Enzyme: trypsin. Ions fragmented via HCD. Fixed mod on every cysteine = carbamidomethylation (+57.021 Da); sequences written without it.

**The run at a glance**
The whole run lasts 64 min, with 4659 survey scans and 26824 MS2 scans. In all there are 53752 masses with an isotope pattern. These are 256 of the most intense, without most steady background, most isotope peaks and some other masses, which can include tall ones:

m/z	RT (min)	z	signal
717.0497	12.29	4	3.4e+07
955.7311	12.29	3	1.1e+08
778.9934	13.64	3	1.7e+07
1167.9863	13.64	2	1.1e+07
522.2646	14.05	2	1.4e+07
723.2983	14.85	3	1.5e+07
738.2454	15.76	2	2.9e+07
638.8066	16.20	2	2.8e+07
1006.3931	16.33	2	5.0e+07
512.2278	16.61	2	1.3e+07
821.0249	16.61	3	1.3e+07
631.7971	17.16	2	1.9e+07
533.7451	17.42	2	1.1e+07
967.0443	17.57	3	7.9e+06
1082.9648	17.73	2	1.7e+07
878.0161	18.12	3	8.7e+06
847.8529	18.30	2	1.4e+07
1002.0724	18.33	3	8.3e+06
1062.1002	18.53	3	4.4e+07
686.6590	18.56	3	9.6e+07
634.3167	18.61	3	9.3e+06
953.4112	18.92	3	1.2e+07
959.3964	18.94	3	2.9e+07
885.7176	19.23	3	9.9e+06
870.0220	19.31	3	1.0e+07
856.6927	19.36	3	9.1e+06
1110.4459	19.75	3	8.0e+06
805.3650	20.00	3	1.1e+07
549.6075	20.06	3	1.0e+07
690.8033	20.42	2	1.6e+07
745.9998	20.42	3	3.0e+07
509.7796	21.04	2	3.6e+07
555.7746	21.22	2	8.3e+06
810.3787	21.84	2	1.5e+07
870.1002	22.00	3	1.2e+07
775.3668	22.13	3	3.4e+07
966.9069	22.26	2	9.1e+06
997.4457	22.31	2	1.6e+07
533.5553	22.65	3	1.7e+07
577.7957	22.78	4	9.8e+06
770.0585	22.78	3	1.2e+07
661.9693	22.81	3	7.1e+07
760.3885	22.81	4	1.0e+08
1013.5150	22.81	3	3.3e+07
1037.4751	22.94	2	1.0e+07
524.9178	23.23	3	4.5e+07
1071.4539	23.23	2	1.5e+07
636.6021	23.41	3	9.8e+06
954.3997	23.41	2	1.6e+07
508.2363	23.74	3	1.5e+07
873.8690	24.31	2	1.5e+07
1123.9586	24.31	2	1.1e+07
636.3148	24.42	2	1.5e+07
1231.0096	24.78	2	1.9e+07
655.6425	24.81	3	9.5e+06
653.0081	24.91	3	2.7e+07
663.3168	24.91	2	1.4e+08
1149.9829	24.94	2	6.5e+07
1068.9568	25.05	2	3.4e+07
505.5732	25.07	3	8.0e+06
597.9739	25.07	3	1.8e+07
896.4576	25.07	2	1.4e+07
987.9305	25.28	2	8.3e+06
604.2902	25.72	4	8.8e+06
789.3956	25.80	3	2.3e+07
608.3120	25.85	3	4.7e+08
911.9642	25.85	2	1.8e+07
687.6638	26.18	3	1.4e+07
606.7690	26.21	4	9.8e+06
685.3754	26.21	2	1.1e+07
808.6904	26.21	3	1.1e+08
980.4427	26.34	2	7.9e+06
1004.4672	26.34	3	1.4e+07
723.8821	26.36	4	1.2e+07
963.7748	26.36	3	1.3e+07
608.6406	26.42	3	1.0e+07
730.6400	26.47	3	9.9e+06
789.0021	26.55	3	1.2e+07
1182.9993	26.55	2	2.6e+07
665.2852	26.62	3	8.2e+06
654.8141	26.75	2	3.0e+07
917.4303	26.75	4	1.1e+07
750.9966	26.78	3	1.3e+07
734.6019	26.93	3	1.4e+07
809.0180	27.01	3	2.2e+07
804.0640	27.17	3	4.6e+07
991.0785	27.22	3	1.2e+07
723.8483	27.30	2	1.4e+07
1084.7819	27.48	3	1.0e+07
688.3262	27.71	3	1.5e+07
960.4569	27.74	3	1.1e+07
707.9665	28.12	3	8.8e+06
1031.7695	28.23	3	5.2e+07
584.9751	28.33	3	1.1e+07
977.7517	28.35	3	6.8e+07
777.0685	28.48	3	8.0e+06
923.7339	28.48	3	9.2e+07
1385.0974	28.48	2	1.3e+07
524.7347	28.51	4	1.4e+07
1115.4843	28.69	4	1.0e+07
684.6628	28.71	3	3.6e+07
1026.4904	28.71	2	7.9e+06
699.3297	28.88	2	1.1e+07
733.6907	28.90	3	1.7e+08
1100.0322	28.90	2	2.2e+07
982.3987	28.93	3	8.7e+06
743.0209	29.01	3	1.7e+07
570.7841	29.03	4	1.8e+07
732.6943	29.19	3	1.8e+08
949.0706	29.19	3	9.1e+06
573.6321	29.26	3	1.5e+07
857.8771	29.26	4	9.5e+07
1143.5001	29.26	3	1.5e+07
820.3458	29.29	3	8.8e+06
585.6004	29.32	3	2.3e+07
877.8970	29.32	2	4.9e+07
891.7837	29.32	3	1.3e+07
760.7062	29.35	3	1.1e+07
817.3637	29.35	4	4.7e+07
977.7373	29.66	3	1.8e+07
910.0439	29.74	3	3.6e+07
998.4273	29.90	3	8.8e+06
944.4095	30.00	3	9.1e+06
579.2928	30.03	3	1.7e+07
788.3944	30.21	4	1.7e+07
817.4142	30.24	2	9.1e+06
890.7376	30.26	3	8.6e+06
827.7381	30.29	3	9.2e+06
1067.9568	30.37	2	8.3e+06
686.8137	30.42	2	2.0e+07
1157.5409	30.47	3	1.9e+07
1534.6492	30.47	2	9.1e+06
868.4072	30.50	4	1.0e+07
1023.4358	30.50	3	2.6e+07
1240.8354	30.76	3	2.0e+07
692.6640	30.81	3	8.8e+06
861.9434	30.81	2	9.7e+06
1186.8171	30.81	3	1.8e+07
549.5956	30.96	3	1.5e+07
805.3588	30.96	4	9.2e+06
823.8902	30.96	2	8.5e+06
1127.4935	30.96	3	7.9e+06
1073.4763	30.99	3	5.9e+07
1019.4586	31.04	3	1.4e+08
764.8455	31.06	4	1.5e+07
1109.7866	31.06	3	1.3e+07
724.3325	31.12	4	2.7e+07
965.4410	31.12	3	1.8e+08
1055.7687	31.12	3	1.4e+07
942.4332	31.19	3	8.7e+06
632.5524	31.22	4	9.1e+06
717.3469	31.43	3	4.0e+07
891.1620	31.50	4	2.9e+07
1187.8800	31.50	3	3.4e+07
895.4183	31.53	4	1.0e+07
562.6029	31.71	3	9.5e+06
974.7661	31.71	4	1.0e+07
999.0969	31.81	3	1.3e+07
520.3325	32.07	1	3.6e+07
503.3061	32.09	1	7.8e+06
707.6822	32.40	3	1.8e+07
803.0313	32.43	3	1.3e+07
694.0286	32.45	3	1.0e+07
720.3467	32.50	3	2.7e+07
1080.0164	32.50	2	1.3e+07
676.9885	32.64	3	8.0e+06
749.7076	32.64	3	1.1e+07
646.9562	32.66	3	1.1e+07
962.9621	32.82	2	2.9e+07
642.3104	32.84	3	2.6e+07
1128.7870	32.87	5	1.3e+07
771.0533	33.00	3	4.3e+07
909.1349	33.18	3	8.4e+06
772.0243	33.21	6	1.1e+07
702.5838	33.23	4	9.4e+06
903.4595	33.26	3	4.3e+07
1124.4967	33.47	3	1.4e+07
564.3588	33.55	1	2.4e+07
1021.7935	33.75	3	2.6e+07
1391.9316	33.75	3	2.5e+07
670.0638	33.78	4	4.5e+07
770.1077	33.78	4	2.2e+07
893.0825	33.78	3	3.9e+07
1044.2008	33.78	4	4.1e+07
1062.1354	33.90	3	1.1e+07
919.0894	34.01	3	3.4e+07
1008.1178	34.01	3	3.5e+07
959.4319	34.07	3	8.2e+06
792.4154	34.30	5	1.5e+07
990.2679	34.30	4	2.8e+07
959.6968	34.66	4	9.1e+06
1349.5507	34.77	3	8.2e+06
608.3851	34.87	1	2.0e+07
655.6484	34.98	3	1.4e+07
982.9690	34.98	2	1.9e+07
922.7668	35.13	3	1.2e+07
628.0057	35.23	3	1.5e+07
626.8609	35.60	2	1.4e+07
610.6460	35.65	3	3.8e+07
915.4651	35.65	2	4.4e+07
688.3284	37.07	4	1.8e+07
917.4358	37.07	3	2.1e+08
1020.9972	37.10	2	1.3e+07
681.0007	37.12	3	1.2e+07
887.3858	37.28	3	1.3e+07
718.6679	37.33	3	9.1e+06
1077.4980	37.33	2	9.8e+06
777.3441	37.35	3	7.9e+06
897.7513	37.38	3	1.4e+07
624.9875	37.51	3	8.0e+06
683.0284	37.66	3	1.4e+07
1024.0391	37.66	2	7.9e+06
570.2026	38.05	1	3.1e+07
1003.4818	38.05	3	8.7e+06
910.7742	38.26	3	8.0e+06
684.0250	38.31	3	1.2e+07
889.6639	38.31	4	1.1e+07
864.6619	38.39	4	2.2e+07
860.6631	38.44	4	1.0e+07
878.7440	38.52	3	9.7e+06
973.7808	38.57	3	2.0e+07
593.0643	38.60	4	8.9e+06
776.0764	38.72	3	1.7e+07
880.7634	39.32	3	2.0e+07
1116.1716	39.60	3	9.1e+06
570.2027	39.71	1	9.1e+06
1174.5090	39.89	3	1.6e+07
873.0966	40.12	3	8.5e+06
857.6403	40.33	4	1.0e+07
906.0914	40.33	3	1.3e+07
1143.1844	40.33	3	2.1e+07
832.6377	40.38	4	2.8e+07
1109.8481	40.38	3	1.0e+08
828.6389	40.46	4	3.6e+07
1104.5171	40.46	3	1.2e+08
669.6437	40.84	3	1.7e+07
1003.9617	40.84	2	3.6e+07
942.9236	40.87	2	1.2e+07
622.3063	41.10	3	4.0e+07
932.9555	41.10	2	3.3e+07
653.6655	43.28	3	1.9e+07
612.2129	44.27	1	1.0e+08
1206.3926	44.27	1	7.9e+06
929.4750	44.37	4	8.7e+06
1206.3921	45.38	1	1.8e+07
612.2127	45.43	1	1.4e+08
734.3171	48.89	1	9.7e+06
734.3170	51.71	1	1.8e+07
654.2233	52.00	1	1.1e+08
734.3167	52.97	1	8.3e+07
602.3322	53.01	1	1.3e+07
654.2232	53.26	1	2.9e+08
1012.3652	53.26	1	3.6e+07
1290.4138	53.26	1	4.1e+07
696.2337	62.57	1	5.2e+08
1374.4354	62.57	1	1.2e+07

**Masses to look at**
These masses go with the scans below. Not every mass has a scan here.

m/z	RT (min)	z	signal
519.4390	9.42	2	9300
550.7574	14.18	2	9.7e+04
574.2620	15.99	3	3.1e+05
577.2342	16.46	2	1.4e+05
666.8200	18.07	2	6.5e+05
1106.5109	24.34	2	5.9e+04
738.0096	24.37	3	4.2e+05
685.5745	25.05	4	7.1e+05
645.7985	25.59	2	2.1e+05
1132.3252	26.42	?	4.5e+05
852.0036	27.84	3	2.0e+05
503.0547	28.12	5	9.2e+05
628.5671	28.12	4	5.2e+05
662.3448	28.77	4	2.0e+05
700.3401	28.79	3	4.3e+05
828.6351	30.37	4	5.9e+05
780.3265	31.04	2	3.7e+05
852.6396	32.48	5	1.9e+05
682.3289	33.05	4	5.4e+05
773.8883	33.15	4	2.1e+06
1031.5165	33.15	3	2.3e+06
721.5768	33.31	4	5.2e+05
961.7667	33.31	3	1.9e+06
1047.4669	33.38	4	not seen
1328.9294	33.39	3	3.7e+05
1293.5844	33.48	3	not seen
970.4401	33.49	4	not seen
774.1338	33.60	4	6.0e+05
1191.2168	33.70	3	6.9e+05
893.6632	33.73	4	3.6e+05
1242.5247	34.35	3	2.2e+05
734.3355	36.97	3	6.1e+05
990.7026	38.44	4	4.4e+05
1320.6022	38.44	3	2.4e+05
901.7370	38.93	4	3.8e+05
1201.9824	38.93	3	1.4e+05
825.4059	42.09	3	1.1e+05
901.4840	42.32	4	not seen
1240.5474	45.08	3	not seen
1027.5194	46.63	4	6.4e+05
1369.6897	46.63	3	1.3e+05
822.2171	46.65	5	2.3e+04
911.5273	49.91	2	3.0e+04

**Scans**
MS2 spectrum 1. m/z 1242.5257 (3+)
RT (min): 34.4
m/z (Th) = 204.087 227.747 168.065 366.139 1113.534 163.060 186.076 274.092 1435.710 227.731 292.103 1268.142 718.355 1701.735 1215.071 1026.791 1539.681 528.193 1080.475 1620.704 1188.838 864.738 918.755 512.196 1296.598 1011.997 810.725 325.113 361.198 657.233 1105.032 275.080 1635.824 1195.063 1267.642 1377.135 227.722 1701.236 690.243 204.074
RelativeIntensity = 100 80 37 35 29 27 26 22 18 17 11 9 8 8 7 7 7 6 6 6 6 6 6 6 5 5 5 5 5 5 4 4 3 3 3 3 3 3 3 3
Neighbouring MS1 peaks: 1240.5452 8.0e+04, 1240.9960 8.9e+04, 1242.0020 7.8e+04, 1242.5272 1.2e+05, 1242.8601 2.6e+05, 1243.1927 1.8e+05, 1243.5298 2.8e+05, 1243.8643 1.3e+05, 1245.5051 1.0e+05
Interpretation: CNISLPGEHNANLIEWR with an N-glycan of about 1703 Da, composition not settled (very likely)
Ions assigned:
204.087,HexNAc
168.065,HexNAc-2H2O
366.139,HexHexNAc
1113.534,Y1++
186.076,HexNAc-H2O
1435.710,y12+
718.355,y12++
1215.071,Y2++
528.193,Hex2HexNAc
1011.997,Y0++
361.198,y2+
275.080,b2+
1635.824,y14+
1377.135,Y4++

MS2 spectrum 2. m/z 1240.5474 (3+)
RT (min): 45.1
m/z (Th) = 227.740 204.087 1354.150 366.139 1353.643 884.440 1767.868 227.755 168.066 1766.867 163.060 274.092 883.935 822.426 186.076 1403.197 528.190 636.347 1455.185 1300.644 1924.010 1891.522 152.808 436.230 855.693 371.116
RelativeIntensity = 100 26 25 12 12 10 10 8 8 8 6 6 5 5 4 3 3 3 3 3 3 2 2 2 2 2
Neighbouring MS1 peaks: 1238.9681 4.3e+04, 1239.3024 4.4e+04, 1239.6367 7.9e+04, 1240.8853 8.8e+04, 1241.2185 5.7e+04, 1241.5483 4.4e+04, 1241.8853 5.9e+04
Interpretation: YN[+1216.4229]GSLTTPPCYQSVLWTVFNR (very likely)
Ions assigned:
204.087,HexNAc
1354.150,Y1++ iso1
366.139,HexHexNAc
1353.643,Y1++
884.440,y14++ iso1
1767.868,y14+ iso1
168.066,HexNAc-2H2O
1766.867,y14+
883.935,y14++
822.426,y6+
186.076,HexNAc-H2O
528.190,Hex2HexNAc
636.347,y5+
1455.185,Y2++
436.230,y3+

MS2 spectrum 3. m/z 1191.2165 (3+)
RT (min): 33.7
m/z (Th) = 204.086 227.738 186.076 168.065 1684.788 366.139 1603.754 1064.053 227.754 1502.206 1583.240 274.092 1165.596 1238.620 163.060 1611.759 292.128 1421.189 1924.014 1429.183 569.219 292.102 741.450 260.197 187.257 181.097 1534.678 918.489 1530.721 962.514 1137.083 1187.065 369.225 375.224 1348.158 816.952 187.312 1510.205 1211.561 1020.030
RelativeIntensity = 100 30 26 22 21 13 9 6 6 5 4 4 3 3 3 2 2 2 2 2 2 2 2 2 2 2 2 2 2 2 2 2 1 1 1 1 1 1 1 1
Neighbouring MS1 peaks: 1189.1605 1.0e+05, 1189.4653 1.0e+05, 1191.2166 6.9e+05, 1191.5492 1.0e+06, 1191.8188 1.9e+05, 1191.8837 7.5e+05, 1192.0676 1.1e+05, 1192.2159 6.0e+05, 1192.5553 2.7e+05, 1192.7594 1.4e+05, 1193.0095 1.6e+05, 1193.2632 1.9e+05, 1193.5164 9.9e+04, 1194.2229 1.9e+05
Interpretation: YQPINSTHELGPLVDLK with an N-glycan of about 1648 Da, composition not settled (very likely)
Ions assigned:
204.086,HexNAc
186.076,HexNAc-H2O
168.065,HexNAc-2H2O
366.139,HexHexNAc
1064.053,Y1++
1165.596,Y2++
1238.620,Y2+Fuc++
292.128,b2+
1924.014,Y0+
741.450,y7+
260.197,y2+
962.514,Y0++
1137.083,Y1+Fuc++
375.224,y3+
816.952,y15++

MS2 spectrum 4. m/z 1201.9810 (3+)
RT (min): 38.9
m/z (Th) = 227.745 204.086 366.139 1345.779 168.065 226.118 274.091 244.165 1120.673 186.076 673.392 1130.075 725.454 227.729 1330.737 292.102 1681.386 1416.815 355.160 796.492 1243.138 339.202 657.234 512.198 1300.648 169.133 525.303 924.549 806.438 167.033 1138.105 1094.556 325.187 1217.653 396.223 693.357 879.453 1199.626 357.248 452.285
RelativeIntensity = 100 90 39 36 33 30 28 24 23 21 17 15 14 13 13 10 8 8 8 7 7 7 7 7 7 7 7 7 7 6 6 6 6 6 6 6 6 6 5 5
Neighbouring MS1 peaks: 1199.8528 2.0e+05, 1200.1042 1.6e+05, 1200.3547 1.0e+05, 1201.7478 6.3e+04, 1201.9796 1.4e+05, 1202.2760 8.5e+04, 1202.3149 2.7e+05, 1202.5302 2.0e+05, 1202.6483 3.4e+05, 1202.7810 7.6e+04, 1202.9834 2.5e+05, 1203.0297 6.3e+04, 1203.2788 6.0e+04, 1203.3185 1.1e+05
Interpretation: EAKPVPQEPQILPSVSTEQEAPQPVQAPASLLPK (very likely)
Ions assigned:
1345.779,y13+
244.165,y2+
1120.673,y11+
673.392,y13++
1130.075,b21++
725.454,y7+
1330.737,b12+
1416.815,y14+
355.160,PQE internal
796.492,y8+
339.202,PQI internal
525.303,b5+
924.549,y9+
1094.556,b20++
325.187,VPQ internal
1217.653,b11+
396.223,PVQA internal
693.357,PQEPQI internal
879.453,b8+
1199.626,b11-H2O+
357.248,y3+
452.285,PQIL internal

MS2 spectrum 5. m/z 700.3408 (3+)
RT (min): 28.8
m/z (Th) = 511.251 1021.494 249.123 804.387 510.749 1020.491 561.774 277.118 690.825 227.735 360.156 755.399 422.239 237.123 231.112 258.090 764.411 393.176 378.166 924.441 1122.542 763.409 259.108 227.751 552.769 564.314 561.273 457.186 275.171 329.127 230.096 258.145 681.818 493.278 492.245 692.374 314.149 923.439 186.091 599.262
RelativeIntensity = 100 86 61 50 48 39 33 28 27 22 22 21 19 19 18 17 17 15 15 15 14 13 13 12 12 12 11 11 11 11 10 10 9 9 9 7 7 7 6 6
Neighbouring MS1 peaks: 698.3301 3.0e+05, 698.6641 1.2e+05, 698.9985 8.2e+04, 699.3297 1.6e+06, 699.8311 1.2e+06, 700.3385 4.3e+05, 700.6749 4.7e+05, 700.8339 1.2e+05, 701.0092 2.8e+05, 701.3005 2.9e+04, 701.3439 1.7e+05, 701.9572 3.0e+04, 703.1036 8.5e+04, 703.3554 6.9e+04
Interpretation: no peptide assigned

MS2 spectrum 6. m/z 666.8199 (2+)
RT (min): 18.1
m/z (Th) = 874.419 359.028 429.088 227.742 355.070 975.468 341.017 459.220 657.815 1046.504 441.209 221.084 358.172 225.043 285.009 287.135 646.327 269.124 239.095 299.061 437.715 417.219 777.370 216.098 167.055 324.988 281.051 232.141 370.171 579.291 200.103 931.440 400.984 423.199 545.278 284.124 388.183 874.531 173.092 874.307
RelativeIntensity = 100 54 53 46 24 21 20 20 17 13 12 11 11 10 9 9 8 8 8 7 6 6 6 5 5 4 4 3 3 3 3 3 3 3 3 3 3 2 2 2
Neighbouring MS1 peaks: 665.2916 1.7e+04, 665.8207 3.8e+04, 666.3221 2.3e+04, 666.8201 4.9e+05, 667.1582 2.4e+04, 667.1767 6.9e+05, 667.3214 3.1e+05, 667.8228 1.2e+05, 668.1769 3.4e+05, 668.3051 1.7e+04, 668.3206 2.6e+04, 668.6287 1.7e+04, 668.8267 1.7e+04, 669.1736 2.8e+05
Interpretation: ASQATPMTQGQGR (near certain)
Ions assigned:
874.419,y8+
975.468,y9+
459.220,b5+
657.815,p-H2O++
1046.504,y10+
441.209,b5-H2O+
358.172,b4+
287.135,b3+
646.327,y6+
269.124,b3-H2O+
437.715,y8++
417.219,y4+
777.370,y7+
216.098,SQ internal
232.141,y2+
200.103,QA internal
545.278,y5+
388.183,SQAT internal
173.092,AT internal

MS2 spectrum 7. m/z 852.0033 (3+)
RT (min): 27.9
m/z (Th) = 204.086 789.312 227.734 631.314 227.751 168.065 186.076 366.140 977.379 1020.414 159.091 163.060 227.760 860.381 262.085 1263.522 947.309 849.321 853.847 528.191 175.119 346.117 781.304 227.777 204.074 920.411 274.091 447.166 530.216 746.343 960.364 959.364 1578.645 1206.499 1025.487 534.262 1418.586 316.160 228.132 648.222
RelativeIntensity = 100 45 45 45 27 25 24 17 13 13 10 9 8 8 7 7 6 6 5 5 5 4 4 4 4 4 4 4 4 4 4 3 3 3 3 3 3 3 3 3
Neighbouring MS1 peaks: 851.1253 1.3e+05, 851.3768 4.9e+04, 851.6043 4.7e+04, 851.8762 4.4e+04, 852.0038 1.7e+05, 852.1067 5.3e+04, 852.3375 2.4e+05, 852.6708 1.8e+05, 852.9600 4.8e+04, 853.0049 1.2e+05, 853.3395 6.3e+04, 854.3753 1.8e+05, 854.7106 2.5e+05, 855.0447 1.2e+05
Interpretation: TCGQCLEQPGCGWCNDPSNTGR (near certain)
Ions assigned:
789.312,y14++
631.314,y6+
977.379,b8+
1020.414,y9+
159.091,W immonium
860.381,y8+
262.085,b2+
1263.522,y11+
849.321,b7+
175.119,y1+
346.117,CGQ internal
447.166,b4+
746.343,y7+
960.364,b8-H2O+ iso1
959.364,b8-H2O+
1206.499,y10+
534.262,y5+
316.160,y6++

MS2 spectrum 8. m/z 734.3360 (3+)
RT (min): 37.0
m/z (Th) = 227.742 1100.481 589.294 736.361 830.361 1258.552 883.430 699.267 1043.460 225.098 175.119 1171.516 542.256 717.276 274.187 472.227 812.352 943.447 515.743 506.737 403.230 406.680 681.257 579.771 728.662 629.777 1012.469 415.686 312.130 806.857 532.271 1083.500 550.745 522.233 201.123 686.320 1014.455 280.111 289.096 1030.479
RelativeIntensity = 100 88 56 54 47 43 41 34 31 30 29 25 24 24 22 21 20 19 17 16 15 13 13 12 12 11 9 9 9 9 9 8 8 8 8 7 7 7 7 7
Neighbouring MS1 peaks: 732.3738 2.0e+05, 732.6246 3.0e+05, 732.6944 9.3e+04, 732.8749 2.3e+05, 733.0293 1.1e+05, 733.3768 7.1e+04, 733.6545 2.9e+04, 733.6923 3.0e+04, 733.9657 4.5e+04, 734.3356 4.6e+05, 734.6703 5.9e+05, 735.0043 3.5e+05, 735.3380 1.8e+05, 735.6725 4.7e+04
Interpretation: SHSGSSSSLLSAGCFFGEEVR (near certain)
Ions assigned:
1100.481,y9+
589.294,y5+
736.361,y6+
830.361,b9+
1258.552,y11+
883.430,y7+
699.267,b8-H2O+
1043.460,y8+
225.098,b2+
175.119,y1+
1171.516,y10+
542.256,b12-H2O++
717.276,b8+
274.187,y2+
472.227,b10++
812.352,b9-H2O+
943.447,b10+
515.743,b11++
506.737,b11-H2O++
403.230,y3+
406.680,b9-H2O++
579.771,b13++
728.662,p-NH3+++
629.777,y11++
1012.469,b11-H2O+
415.686,b9++
312.130,b3+
806.857,b16++
532.271,y4+
1083.500,b12-H2O+
550.745,y9++
522.233,y8++
201.123,SL internal
686.320,y12++
289.096,AGC internal
1030.479,b11+

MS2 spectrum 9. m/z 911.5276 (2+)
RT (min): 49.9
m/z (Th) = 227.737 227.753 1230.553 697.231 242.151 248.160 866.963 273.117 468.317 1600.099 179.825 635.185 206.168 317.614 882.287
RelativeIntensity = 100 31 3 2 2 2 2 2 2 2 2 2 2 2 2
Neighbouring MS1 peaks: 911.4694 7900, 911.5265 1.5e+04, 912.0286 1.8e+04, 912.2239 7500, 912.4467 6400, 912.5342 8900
Interpretation: LGAILGNTIFASFVGITK (toss-up)
Ions assigned:
242.151,b3+
248.160,y2+
468.317,b5+

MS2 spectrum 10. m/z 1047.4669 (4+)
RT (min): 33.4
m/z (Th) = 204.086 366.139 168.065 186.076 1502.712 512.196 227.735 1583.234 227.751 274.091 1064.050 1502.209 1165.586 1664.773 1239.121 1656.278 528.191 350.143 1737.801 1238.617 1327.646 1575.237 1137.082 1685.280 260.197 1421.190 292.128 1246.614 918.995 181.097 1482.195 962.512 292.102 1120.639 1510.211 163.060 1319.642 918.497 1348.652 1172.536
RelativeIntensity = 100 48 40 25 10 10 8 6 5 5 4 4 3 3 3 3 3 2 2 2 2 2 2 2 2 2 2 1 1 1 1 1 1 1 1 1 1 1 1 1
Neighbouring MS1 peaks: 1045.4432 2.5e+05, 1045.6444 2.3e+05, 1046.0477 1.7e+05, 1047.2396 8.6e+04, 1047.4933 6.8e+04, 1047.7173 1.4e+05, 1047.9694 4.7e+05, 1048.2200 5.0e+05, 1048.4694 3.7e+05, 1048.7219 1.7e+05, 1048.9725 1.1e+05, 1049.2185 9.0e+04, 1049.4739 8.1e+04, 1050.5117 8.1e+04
Interpretation: no confident match

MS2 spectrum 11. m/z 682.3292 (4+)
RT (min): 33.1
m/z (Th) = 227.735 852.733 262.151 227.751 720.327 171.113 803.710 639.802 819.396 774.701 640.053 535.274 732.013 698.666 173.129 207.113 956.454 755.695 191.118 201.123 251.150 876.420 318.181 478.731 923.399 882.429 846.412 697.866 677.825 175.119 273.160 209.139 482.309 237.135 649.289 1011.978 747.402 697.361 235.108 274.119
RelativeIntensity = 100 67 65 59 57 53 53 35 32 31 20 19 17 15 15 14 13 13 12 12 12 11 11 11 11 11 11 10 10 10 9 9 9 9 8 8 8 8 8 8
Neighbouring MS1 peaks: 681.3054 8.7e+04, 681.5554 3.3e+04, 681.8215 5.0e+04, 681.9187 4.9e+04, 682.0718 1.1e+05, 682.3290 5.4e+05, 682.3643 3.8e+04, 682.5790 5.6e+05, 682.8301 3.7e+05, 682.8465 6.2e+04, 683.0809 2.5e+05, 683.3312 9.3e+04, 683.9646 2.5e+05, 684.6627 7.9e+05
Interpretation: VAFSGATACVAHVDGVDLHVANTGDSR (near certain)
Ions assigned:
852.733,y25+++
262.151,y2+
720.327,y7+
171.113,b2+
803.710,y24+++
639.802,y25++++
819.396,y8+
774.701,y23+++
640.053,y25++++ iso1
535.274,y10++
732.013,y21+++
207.113,FS-CO internal
956.454,y9+
755.695,y22+++
251.150,LH internal
876.420,y26+++
318.181,b3+
478.731,y9++
846.412,y16++
677.825,p-H2O++++
175.119,y1+
209.139,HV-CO internal
237.135,HV internal
649.289,y6+
235.108,FS internal

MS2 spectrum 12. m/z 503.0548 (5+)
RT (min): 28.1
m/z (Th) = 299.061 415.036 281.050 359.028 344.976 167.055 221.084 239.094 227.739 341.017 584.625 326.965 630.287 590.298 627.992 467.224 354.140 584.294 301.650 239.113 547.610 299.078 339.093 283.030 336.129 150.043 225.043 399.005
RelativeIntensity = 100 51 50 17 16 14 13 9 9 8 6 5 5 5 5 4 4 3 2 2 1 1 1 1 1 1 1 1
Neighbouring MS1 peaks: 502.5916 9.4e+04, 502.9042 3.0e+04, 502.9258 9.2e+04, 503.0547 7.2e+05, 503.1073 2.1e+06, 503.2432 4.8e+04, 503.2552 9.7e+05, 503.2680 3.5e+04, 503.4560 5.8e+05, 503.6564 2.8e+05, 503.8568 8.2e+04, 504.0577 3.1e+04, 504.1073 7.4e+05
Interpretation: THDLYIQSHISENREEIEAVK (very likely)
Ions assigned:
630.287,b5+
590.298,y15+++
627.992,y16+++
467.224,b4+
354.140,b3+
239.113,b2+
547.610,y14+++
336.129,b3-H2O+

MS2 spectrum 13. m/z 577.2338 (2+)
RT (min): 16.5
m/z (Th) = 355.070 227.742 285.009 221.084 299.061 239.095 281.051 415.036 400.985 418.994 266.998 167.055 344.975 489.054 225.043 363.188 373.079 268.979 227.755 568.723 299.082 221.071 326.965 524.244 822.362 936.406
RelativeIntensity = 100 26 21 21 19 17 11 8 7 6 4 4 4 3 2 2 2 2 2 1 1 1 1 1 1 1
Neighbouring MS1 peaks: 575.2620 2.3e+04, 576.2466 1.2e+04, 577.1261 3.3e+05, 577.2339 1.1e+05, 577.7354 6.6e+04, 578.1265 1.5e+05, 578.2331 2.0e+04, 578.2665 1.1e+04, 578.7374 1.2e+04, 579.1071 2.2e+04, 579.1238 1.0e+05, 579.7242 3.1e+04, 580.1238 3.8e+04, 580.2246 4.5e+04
Interpretation: CGNCGEISEK (very likely)
Ions assigned:
363.188,y3+
568.723,p-NH3++
822.362,y7+
936.406,y8+

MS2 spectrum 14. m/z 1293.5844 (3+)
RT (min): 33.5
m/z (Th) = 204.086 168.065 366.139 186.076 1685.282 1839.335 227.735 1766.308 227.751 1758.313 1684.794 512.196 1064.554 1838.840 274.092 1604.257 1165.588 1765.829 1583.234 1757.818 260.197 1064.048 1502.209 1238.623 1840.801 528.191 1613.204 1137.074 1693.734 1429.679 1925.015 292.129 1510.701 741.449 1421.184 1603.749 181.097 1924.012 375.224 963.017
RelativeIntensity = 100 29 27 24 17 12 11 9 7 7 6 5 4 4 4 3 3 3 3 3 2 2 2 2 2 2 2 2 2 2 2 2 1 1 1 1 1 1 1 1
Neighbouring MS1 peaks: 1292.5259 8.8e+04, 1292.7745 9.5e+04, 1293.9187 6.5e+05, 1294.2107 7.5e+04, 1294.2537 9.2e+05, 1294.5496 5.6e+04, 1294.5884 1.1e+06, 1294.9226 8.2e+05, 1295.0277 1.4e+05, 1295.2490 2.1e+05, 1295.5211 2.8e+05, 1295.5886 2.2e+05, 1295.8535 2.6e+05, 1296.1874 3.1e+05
Interpretation: YQPINSTHELGPLVDLK with an N-glycan of about 1955 Da, composition not settled (very likely)
Ions assigned:
204.086,HexNAc
168.065,HexNAc-2H2O
366.139,HexHexNAc
186.076,HexNAc-H2O
1064.554,Y1++ iso1
274.092,NeuAc-H2O
1165.588,Y2++
260.197,y2+
1064.048,Y1++
528.191,Hex2HexNAc
1925.015,Y0+ iso1
292.129,b2+
741.449,y7+
1924.012,Y0+
375.224,y3+

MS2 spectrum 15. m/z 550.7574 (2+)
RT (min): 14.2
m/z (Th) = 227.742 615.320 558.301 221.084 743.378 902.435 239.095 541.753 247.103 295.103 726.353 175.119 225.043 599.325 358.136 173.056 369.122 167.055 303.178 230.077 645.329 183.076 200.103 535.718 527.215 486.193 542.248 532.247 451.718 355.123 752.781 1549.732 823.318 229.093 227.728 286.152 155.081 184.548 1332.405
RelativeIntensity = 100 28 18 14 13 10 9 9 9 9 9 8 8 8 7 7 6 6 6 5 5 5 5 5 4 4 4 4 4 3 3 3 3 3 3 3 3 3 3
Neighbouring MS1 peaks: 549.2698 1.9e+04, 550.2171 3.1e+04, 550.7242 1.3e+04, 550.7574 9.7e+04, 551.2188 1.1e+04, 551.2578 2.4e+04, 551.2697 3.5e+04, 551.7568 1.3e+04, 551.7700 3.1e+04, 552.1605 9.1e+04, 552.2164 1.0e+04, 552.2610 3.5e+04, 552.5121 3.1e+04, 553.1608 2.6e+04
Interpretation: DGGQQGPGTGAR (near certain)
Ions assigned:
615.320,y7+
558.301,y6+
743.378,y8+
541.753,p-H2O++
726.353,y8-NH3+
175.119,y1+
358.136,b4+
173.056,b2+
303.178,y3+
230.077,b3+
486.193,b5+
542.248,p-NH3++
286.152,y3-NH3+

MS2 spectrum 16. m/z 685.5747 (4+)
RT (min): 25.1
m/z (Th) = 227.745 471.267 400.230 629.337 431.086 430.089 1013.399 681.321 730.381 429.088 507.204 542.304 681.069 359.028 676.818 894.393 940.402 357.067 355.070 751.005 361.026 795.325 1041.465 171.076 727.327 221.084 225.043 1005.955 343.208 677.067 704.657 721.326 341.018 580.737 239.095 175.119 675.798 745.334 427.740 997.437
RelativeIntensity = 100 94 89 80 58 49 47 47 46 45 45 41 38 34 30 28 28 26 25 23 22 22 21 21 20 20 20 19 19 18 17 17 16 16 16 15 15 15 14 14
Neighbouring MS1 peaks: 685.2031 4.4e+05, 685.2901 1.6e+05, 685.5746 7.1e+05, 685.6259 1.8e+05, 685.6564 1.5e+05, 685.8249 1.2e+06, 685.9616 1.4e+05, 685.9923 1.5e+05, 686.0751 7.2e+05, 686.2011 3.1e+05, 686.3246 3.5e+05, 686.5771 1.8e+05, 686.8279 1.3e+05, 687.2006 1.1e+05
Interpretation: QSSDSELMAQQHHATSTGLTSAAGPAR (very likely)
Ions assigned:
471.267,y5+
400.230,y4+
629.337,y7+
681.321,p-NH3++++
730.381,y8+
542.304,y6+
681.069,p-H2O++++
940.402,b18-NH3++
343.208,y3+
175.119,y1+

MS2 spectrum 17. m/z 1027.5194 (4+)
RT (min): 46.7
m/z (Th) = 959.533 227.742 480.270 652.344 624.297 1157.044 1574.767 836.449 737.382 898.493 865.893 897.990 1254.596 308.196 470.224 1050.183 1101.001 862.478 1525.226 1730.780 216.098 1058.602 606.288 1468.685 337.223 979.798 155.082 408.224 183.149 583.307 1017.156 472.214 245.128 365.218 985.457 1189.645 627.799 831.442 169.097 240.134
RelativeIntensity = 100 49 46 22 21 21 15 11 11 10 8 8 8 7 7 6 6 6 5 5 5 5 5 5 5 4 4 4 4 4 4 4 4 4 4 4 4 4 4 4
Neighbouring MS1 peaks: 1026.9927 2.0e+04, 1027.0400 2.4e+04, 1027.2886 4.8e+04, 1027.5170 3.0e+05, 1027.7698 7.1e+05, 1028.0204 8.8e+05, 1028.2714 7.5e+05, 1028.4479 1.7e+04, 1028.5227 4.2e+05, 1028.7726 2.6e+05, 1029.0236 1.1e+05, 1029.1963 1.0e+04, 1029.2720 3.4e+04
Interpretation: SQQQKPEEEAVSSSQSPAATEIPGPLGSDLVPPLPFFNK (very likely)
Ions assigned:
959.533,y8+
480.270,y8++
652.344,y5+
1157.044,b22++
1574.767,b31++
898.493,y17++ iso1
865.893,b16++
897.990,y17++
1254.596,b11+
308.196,PPL internal
470.224,PAATE internal
862.478,y7+
1525.226,b30++
1730.780,b16+
216.098,b2+
1058.602,y9+
1468.685,b29++
155.082,PG internal
408.224,y3+
583.307,PAATEI internal
472.214,b4+
245.128,PF internal
365.218,IPGP internal
985.457,b19++
627.799,b11++
169.097,PA internal
240.134,PAA internal

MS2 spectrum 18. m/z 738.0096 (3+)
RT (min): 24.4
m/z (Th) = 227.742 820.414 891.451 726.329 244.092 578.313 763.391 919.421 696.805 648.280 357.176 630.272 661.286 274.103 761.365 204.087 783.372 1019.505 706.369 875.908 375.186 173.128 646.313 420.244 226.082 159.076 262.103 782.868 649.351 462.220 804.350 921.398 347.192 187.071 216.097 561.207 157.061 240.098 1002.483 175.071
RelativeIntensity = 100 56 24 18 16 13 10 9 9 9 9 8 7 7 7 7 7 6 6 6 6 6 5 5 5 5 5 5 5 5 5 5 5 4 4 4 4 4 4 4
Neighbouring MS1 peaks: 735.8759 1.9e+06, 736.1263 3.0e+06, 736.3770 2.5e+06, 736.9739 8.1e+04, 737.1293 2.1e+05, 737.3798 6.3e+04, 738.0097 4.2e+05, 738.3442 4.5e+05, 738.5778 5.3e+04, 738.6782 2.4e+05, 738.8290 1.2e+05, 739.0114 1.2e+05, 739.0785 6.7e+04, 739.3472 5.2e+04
Interpretation: SSSISGEICGSQQAGGGAGTTTAK (near certain)
Ions assigned:
820.414,y10+
891.451,y11+
726.329,y16++
244.092,b3-H2O+
578.313,y6+
763.391,y9+
919.421,y20++
648.280,b7+
357.176,b4-H2O+
630.272,b7-H2O+
274.103,SGE internal
761.365,b8+
783.372,y17++ iso1
1019.505,y12+
706.369,y8+
875.908,y19++
375.186,b4+
646.313,y15++
420.244,y4+
159.076,GT internal
262.103,b3+
782.868,y17++
649.351,y7+
462.220,b5+
921.398,b9+
347.192,a4+
187.071,GE internal
216.097,SQ internal
157.061,b2-H2O+
1002.483,y12-NH3+
175.071,b2+

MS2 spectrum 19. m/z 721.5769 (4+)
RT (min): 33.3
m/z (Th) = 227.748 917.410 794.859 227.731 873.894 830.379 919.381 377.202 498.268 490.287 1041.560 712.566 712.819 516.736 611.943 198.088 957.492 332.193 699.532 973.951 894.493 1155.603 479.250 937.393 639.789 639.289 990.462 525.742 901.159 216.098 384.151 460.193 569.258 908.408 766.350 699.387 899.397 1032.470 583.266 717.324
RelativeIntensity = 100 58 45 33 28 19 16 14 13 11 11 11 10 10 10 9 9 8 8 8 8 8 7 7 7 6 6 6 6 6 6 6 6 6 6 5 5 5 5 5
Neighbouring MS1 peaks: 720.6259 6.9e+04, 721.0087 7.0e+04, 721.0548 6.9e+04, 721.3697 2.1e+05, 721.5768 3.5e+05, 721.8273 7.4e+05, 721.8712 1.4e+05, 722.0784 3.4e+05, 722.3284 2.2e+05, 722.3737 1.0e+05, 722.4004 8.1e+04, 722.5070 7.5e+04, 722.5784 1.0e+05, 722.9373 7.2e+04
Interpretation: LGSETGSMSSISSAGEQFHWQTQDGQK (very likely)
Ions assigned:
917.410,y16++
794.859,y13++
873.894,y15++
830.379,y14++
919.381,b10-H2O+
611.943,y16+++
198.088,SAG-H2O internal
332.193,y3+
973.951,y17++
937.393,b10+
990.462,y8+
216.098,SAG internal
908.408,y16-H2O++
766.350,y12++
1032.470,b11-H2O+
717.324,p-NH3++++

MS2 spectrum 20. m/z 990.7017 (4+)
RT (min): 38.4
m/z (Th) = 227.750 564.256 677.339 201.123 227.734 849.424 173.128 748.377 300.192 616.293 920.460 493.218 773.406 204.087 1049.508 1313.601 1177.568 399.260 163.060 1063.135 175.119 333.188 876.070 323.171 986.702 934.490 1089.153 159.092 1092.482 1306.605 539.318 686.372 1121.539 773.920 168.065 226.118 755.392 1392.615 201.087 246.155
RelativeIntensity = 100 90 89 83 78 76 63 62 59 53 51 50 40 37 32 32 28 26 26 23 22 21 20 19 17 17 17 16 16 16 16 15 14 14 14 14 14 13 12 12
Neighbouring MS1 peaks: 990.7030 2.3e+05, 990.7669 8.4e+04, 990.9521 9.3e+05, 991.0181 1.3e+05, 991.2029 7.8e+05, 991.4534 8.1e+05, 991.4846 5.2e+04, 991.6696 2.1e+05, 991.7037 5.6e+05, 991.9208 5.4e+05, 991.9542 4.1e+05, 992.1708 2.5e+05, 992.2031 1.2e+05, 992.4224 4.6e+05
Interpretation: TVVVSAESPPQMDESSCPSHQTWLEGAEATALACSAR (very likely)
Ions assigned:
564.256,y5+
677.339,y6+
201.123,b2+
849.424,y8+
173.128,a2+
748.377,y7+
300.192,b3+
920.460,y9+
493.218,y4+
773.406,b8+
1049.508,y10+
1177.568,y12+
399.260,b4+
1063.135,y29+++
175.119,y1+
333.188,y3+
323.171,PPQ internal
159.092,W immonium
1306.605,y13+
539.318,b6-H2O+
686.372,b7+
226.118,PQ internal
755.392,b8-H2O+
201.087,AE internal
246.155,y2+

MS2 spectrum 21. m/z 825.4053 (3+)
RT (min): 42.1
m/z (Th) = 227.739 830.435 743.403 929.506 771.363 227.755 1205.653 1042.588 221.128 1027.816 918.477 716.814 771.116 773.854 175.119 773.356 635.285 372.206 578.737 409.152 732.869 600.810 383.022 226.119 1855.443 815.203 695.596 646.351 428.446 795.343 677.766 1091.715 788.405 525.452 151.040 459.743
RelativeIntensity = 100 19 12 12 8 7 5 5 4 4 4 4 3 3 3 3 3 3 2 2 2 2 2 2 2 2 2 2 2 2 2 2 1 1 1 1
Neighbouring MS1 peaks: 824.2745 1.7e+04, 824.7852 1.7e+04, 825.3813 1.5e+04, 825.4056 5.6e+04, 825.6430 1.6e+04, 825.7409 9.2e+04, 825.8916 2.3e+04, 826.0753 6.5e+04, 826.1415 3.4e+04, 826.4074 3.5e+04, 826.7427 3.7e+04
Interpretation: TFCFTNEGQALYLVSPTEIQR (very likely)
Ions assigned:
830.435,y7+
743.403,y6+
929.506,y8+
1205.653,y10+
1042.588,y9+
221.128,a2+
175.119,y1+
372.206,y6++
409.152,b3+
646.351,y5+

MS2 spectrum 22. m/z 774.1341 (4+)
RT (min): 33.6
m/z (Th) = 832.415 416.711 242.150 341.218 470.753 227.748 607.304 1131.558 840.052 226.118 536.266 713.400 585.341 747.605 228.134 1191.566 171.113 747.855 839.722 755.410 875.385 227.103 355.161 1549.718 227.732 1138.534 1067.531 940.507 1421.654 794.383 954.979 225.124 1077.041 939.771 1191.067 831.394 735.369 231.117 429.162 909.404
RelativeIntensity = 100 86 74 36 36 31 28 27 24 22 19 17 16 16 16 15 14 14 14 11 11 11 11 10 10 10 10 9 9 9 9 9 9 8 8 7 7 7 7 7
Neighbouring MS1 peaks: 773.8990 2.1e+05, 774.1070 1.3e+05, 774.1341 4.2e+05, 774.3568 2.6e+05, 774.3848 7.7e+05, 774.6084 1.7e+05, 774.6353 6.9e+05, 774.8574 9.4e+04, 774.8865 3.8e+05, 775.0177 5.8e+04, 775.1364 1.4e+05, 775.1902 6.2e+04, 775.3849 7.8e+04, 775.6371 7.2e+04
Interpretation: LQVMIQPSEDIVRPEN[+0.9840]GPEQPQAGSSASK (likely)
Ions assigned:
832.415,y9+
416.711,y9++
242.150,b2+
341.218,b3+
607.304,y7+
1131.558,b20++
226.118,QP internal
536.266,y6+
713.400,b6+
585.341,b5+
228.134,QV internal
1191.566,y23++ iso1
755.410,b13++
227.103,PE internal
355.161,PEQ internal
1067.531,b19++
794.383,y23+++
225.124,b2-NH3+
1191.067,y23++
735.369,y8+
231.117,VM internal
429.162,PSED internal

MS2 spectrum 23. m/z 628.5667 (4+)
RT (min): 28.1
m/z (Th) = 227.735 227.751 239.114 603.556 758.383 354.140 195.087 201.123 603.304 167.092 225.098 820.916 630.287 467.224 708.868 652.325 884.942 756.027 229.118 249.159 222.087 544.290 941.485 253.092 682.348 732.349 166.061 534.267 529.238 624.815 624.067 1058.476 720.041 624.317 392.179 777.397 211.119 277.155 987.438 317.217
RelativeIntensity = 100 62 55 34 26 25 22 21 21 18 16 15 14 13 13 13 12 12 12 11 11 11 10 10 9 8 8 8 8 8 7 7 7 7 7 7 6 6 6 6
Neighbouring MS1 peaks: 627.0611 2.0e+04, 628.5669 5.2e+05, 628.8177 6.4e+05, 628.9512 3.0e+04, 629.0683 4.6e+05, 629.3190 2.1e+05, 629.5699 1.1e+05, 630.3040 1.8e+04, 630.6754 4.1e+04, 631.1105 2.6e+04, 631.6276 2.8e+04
The same neutral mass as scan 12, at another charge and at about the same time. Recurring here: that scan's b2+, b3+, b4+ and b5+.
Interpretation: THDLYIQSHISENREEIEAVK (near certain)
Ions assigned:
239.114,b2+
603.556,y20++++ iso1
758.383,y19+++
354.140,b3+
201.123,IS internal
603.304,y20++++
225.098,SH internal
820.916,y14++
630.287,b5+
467.224,b4+
708.868,y12++
652.325,y11++
884.942,y15++
756.027,b19+++
229.118,DL internal
249.159,LY-CO internal
544.290,y9++
941.485,y16++
253.092,HD internal
682.348,y17+++
732.349,b18+++
529.238,HDLY internal
624.067,p-H2O++++
720.041,y18+++
624.317,p-H2O++++ iso1
392.179,DLY internal
777.397,y13++
211.119,a2+
277.155,LY internal
317.217,y3+

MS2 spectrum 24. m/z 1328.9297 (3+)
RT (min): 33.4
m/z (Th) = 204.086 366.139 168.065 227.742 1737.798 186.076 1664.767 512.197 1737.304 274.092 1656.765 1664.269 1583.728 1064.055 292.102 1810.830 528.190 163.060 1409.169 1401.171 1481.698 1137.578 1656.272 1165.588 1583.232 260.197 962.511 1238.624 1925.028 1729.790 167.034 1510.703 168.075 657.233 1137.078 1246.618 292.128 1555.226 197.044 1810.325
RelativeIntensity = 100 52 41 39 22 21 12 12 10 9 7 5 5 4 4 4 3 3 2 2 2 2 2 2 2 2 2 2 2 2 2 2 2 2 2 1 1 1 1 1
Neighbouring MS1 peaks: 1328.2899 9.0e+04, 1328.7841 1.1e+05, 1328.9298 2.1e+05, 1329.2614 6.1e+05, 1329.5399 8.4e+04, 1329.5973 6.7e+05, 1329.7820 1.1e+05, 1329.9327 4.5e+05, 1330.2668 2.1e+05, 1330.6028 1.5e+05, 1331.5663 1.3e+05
Interpretation: no reliable match

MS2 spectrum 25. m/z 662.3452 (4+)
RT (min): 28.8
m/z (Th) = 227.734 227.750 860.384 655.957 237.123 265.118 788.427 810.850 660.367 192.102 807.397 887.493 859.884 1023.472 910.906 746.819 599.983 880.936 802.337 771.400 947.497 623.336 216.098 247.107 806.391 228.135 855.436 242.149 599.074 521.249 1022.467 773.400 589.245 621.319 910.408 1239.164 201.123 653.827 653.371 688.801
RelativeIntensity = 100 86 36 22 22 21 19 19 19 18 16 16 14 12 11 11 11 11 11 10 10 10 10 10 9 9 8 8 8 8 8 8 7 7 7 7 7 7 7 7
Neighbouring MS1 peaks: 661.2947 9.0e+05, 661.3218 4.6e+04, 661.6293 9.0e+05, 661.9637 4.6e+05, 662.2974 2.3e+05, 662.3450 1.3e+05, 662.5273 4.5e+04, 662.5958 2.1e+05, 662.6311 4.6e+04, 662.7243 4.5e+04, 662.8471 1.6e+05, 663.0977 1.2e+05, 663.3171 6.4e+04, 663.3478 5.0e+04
Interpretation: ADIQSSSTTKPDILSSQVQSQAQVK (toss-up)
Ions assigned:
788.427,y7+
660.367,y6+
807.397,b16-H2O++
887.493,y8+
771.400,y7-NH3+

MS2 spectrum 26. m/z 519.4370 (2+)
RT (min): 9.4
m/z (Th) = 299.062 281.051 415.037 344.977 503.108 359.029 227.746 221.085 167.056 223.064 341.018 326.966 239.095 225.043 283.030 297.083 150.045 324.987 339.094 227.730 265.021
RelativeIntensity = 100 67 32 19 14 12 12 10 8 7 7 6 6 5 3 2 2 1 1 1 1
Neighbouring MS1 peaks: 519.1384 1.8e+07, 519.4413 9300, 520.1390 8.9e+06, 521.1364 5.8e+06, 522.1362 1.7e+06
Interpretation: not identified

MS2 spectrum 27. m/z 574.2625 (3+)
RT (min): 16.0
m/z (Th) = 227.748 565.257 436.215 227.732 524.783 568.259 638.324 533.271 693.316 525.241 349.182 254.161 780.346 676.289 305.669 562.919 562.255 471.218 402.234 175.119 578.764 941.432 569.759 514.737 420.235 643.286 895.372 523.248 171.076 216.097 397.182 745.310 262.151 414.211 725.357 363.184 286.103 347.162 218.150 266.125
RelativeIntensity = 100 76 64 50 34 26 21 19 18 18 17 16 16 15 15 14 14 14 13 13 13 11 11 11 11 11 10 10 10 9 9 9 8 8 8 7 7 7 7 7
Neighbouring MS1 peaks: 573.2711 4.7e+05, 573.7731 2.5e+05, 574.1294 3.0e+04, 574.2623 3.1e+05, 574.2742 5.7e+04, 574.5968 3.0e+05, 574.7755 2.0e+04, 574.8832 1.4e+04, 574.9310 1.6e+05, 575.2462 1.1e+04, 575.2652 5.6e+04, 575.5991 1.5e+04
Interpretation: TGTHQISTDSQESSSR (near certain)
Ions assigned:
565.257,y5+
436.215,y4+
568.259,p-H2O+++
638.324,b6+
693.316,y6+
525.241,b5+
349.182,y3+
780.346,y7+
676.289,y6-NH3+
471.218,b9++
175.119,y1+
578.764,b11++
941.432,b9+
569.759,b11-H2O++
514.737,b10++
643.286,b12++
895.372,y8+
216.097,SQ internal
397.182,b4+
262.151,y2+
725.357,b7+
363.184,b7++
347.162,y6++
266.125,HQ internal

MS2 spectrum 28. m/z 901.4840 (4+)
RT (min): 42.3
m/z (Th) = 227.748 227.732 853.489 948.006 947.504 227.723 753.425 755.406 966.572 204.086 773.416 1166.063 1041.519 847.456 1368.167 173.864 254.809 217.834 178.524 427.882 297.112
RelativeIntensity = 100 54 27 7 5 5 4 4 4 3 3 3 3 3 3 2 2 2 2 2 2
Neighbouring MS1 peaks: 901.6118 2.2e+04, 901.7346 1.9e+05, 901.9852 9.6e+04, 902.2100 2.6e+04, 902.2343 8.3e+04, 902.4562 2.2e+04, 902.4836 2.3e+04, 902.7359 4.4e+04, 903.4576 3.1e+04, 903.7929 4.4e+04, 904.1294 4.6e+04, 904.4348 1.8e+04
Interpretation: AQAALQAVSAVQSGNLSLPGATSNEGTLLPGQSPVLR (toss-up)
Ions assigned:
853.489,y8+
948.006,y19++ iso1
947.504,y19++
753.425,b8+
966.572,y9+

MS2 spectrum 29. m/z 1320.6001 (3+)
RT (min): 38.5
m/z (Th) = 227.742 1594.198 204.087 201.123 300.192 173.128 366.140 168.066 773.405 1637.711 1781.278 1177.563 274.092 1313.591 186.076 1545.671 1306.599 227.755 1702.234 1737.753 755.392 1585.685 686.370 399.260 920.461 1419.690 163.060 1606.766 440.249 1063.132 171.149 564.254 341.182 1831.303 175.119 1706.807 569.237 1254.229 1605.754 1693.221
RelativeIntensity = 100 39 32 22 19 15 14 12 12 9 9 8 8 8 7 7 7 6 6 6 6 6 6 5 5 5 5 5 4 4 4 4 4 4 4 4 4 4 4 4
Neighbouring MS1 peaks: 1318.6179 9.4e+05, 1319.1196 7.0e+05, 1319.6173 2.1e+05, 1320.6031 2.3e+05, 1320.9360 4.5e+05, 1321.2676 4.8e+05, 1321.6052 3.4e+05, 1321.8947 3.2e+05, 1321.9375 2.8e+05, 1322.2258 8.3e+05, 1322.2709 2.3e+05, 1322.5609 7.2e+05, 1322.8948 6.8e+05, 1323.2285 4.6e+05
The same neutral mass as scan 20, in a different charge state and at about the same time. Shared peaks include scan 20's b4+, b7+, b8+, y1+, y5+, y9+, y12+ and y13+.
Interpretation: TVVVSAESPPQMDESSCPSHQTWLEGAEATALACSAR (very likely)
Ions assigned:
1594.198,y29++
201.123,b2+
300.192,b3+
173.128,a2+
773.405,b8+
1637.711,y30++
1781.278,y33++
1177.563,y12+
1545.671,y28++
1306.599,y13+
1702.234,y31++
1737.753,y32++
755.392,b8-H2O+
1585.685,y29-NH3++
686.370,b7+
399.260,b4+
920.461,y9+
1419.690,y14+
1606.766,y15+ iso1
564.254,y5+
175.119,y1+
1706.807,y16+
569.237,PPQMD internal
1605.754,y15+
1693.221,y31-H2O++

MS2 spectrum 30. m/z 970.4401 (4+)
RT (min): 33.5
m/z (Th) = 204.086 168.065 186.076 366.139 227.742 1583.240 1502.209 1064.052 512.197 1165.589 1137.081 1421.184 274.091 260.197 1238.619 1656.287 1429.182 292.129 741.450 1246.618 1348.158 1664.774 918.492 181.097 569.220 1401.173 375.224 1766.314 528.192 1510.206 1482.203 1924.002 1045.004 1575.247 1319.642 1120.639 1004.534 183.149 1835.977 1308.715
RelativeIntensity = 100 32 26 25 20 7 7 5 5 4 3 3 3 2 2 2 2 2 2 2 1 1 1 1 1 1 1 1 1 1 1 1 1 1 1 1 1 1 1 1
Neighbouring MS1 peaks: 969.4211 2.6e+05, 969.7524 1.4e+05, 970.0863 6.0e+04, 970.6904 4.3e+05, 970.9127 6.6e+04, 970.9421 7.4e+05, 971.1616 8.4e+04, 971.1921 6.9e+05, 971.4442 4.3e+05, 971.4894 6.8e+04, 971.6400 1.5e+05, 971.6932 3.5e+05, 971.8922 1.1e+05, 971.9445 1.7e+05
Interpretation: YQPINSTHELGPLVDLK plus an N-glycan near 1955 Da; its composition is open (very likely)
Ions assigned:
204.086,HexNAc
168.065,HexNAc-2H2O
186.076,HexNAc-H2O
366.139,HexHexNAc
1064.052,Y1++
1165.589,Y2++
274.091,NeuAc-H2O
260.197,y2+
292.129,b2+
741.450,y7+
1246.618,Y3++
375.224,y3+
528.192,Hex2HexNAc
1924.002,Y0+
1319.642,b12-H2O+
1120.639,y10+
1308.715,y12+

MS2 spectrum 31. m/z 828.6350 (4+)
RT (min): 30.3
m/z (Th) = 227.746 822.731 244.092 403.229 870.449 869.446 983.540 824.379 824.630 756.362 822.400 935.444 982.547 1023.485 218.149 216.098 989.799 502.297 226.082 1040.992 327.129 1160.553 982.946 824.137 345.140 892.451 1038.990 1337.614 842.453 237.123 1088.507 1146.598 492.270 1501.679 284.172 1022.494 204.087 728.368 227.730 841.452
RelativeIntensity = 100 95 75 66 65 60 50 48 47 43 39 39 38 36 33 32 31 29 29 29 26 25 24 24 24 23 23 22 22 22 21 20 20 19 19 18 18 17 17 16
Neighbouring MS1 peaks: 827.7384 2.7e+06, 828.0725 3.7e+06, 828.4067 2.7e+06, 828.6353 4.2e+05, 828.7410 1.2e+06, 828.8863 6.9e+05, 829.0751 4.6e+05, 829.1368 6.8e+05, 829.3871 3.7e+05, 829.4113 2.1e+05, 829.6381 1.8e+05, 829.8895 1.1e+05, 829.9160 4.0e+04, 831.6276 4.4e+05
Interpretation: NETYGQGSGVEILENRPYTDGPGGSGQYTHK (toss-up)
Ions assigned:
244.092,b2+
824.379,p-NH3++++
824.630,p-NH3++++ iso1
935.444,y27+++
1023.485,y29+++
216.098,a2+
989.799,y28+++
226.082,b2-H2O+
327.129,b3-H2O+
824.137,p-H2O++++
345.140,b3+
1038.990,y19++
1088.507,y11+
284.172,y2+
Probably mixed in: TSRPENAIIYSNNEDFQVGQAK (3+), giving y2+ 218.149, y4+ 403.229, y5+ 502.297, b7+ 756.362, b8+ 869.446, y8+ 892.451

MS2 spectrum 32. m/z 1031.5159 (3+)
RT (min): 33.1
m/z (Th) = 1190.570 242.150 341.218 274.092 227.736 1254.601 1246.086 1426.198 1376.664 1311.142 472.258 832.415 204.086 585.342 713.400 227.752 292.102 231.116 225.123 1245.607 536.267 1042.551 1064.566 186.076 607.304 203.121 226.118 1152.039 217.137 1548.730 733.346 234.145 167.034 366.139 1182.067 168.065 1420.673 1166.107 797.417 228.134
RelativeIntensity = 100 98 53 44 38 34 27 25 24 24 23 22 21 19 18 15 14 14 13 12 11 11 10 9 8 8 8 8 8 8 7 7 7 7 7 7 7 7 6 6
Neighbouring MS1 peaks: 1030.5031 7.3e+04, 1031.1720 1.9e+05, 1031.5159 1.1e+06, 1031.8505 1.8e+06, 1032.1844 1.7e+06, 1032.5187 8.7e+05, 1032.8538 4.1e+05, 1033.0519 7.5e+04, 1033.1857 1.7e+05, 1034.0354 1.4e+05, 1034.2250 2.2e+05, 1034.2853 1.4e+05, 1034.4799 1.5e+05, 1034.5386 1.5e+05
Interpretation: LQVMIQPSEDIVRPENGPEQPQAGSSASK (very likely)
Ions assigned:
1190.570,y23++
242.150,b2+
341.218,b3+
1254.601,y24++
1246.086,y24-NH3++
1426.198,y27++
1376.664,y26++
1311.142,y25++
472.258,b4+
832.415,y9+
585.342,b5+
713.400,b6+
231.116,VM internal
225.123,b2-NH3+
536.267,y6+
607.304,y7+
203.121,VM-CO internal
226.118,QP internal
234.145,y2+
1182.067,y23-NH3++
228.134,QV internal

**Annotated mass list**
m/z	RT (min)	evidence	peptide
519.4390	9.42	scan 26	not assigned
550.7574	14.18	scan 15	DGGQQGPGTGAR
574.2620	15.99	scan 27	TGTHQISTDSQESSSR
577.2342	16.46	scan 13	CGNCGEISEK
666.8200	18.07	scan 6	ASQATPMTQGQGR
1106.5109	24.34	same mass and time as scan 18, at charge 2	SSSISGEICGSQQAGGGAGTTTAK
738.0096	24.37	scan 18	SSSISGEICGSQQAGGGAGTTTAK
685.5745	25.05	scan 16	QSSDSELMAQQHHATSTGLTSAAGPAR
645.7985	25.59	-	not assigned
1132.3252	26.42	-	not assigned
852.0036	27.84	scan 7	TCGQCLEQPGCGWCNDPSNTGR
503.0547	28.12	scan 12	THDLYIQSHISENREEIEAVK
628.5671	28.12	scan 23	THDLYIQSHISENREEIEAVK
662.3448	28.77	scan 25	ADIQSSSTTKPDILSSQVQSQAQVK (uncertain)
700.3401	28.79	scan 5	not assigned
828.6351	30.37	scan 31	NETYGQGSGVEILENRPYTDGPGGSGQYTHK (uncertain)
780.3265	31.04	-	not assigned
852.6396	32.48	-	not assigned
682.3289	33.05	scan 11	VAFSGATACVAHVDGVDLHVANTGDSR
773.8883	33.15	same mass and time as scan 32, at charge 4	LQVMIQPSEDIVRPENGPEQPQAGSSASK
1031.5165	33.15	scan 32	LQVMIQPSEDIVRPENGPEQPQAGSSASK
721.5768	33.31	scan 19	LGSETGSMSSISSAGEQFHWQTQDGQK
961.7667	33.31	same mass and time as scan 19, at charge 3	LGSETGSMSSISSAGEQFHWQTQDGQK
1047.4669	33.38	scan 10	not assigned
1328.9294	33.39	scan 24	not assigned
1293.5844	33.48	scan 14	YQPINSTHELGPLVDLK with an N-glycan of about 1955 Da, composition not settled
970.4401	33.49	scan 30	YQPINSTHELGPLVDLK with an N-glycan of about 1955 Da, composition not settled
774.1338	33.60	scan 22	LQVMIQPSEDIVRPEN[+0.9840]GPEQPQAGSSASK (uncertain)
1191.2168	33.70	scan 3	YQPINSTHELGPLVDLK plus an N-glycan near 1648 Da; its composition is open
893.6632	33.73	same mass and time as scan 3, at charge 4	YQPINSTHELGPLVDLK carrying about 1648 Da of N-glycan of unsettled composition
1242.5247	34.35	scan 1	CNISLPGEHNANLIEWR, glycosylated (about 1703 Da of glycan, composition uncertain)
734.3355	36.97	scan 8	SHSGSSSSLLSAGCFFGEEVR
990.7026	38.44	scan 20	TVVVSAESPPQMDESSCPSHQTWLEGAEATALACSAR
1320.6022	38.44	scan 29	TVVVSAESPPQMDESSCPSHQTWLEGAEATALACSAR
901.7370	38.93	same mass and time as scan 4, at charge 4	EAKPVPQEPQILPSVSTEQEAPQPVQAPASLLPK
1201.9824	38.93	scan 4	EAKPVPQEPQILPSVSTEQEAPQPVQAPASLLPK
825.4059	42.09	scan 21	TFCFTNEGQALYLVSPTEIQR
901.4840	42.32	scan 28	AQAALQAVSAVQSGNLSLPGATSNEGTLLPGQSPVLR (uncertain)
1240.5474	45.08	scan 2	YN[+1216.4229]GSLTTPPCYQSVLWTVFNR
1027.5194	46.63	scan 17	SQQQKPEEEAVSSSQSPAATEIPGPLGSDLVPPLPFFNK
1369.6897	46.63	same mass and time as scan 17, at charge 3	SQQQKPEEEAVSSSQSPAATEIPGPLGSDLVPPLPFFNK
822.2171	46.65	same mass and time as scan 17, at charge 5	SQQQKPEEEAVSSSQSPAATEIPGPLGSDLVPPLPFFNK
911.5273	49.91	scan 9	LGAILGNTIFASFVGITK (uncertain)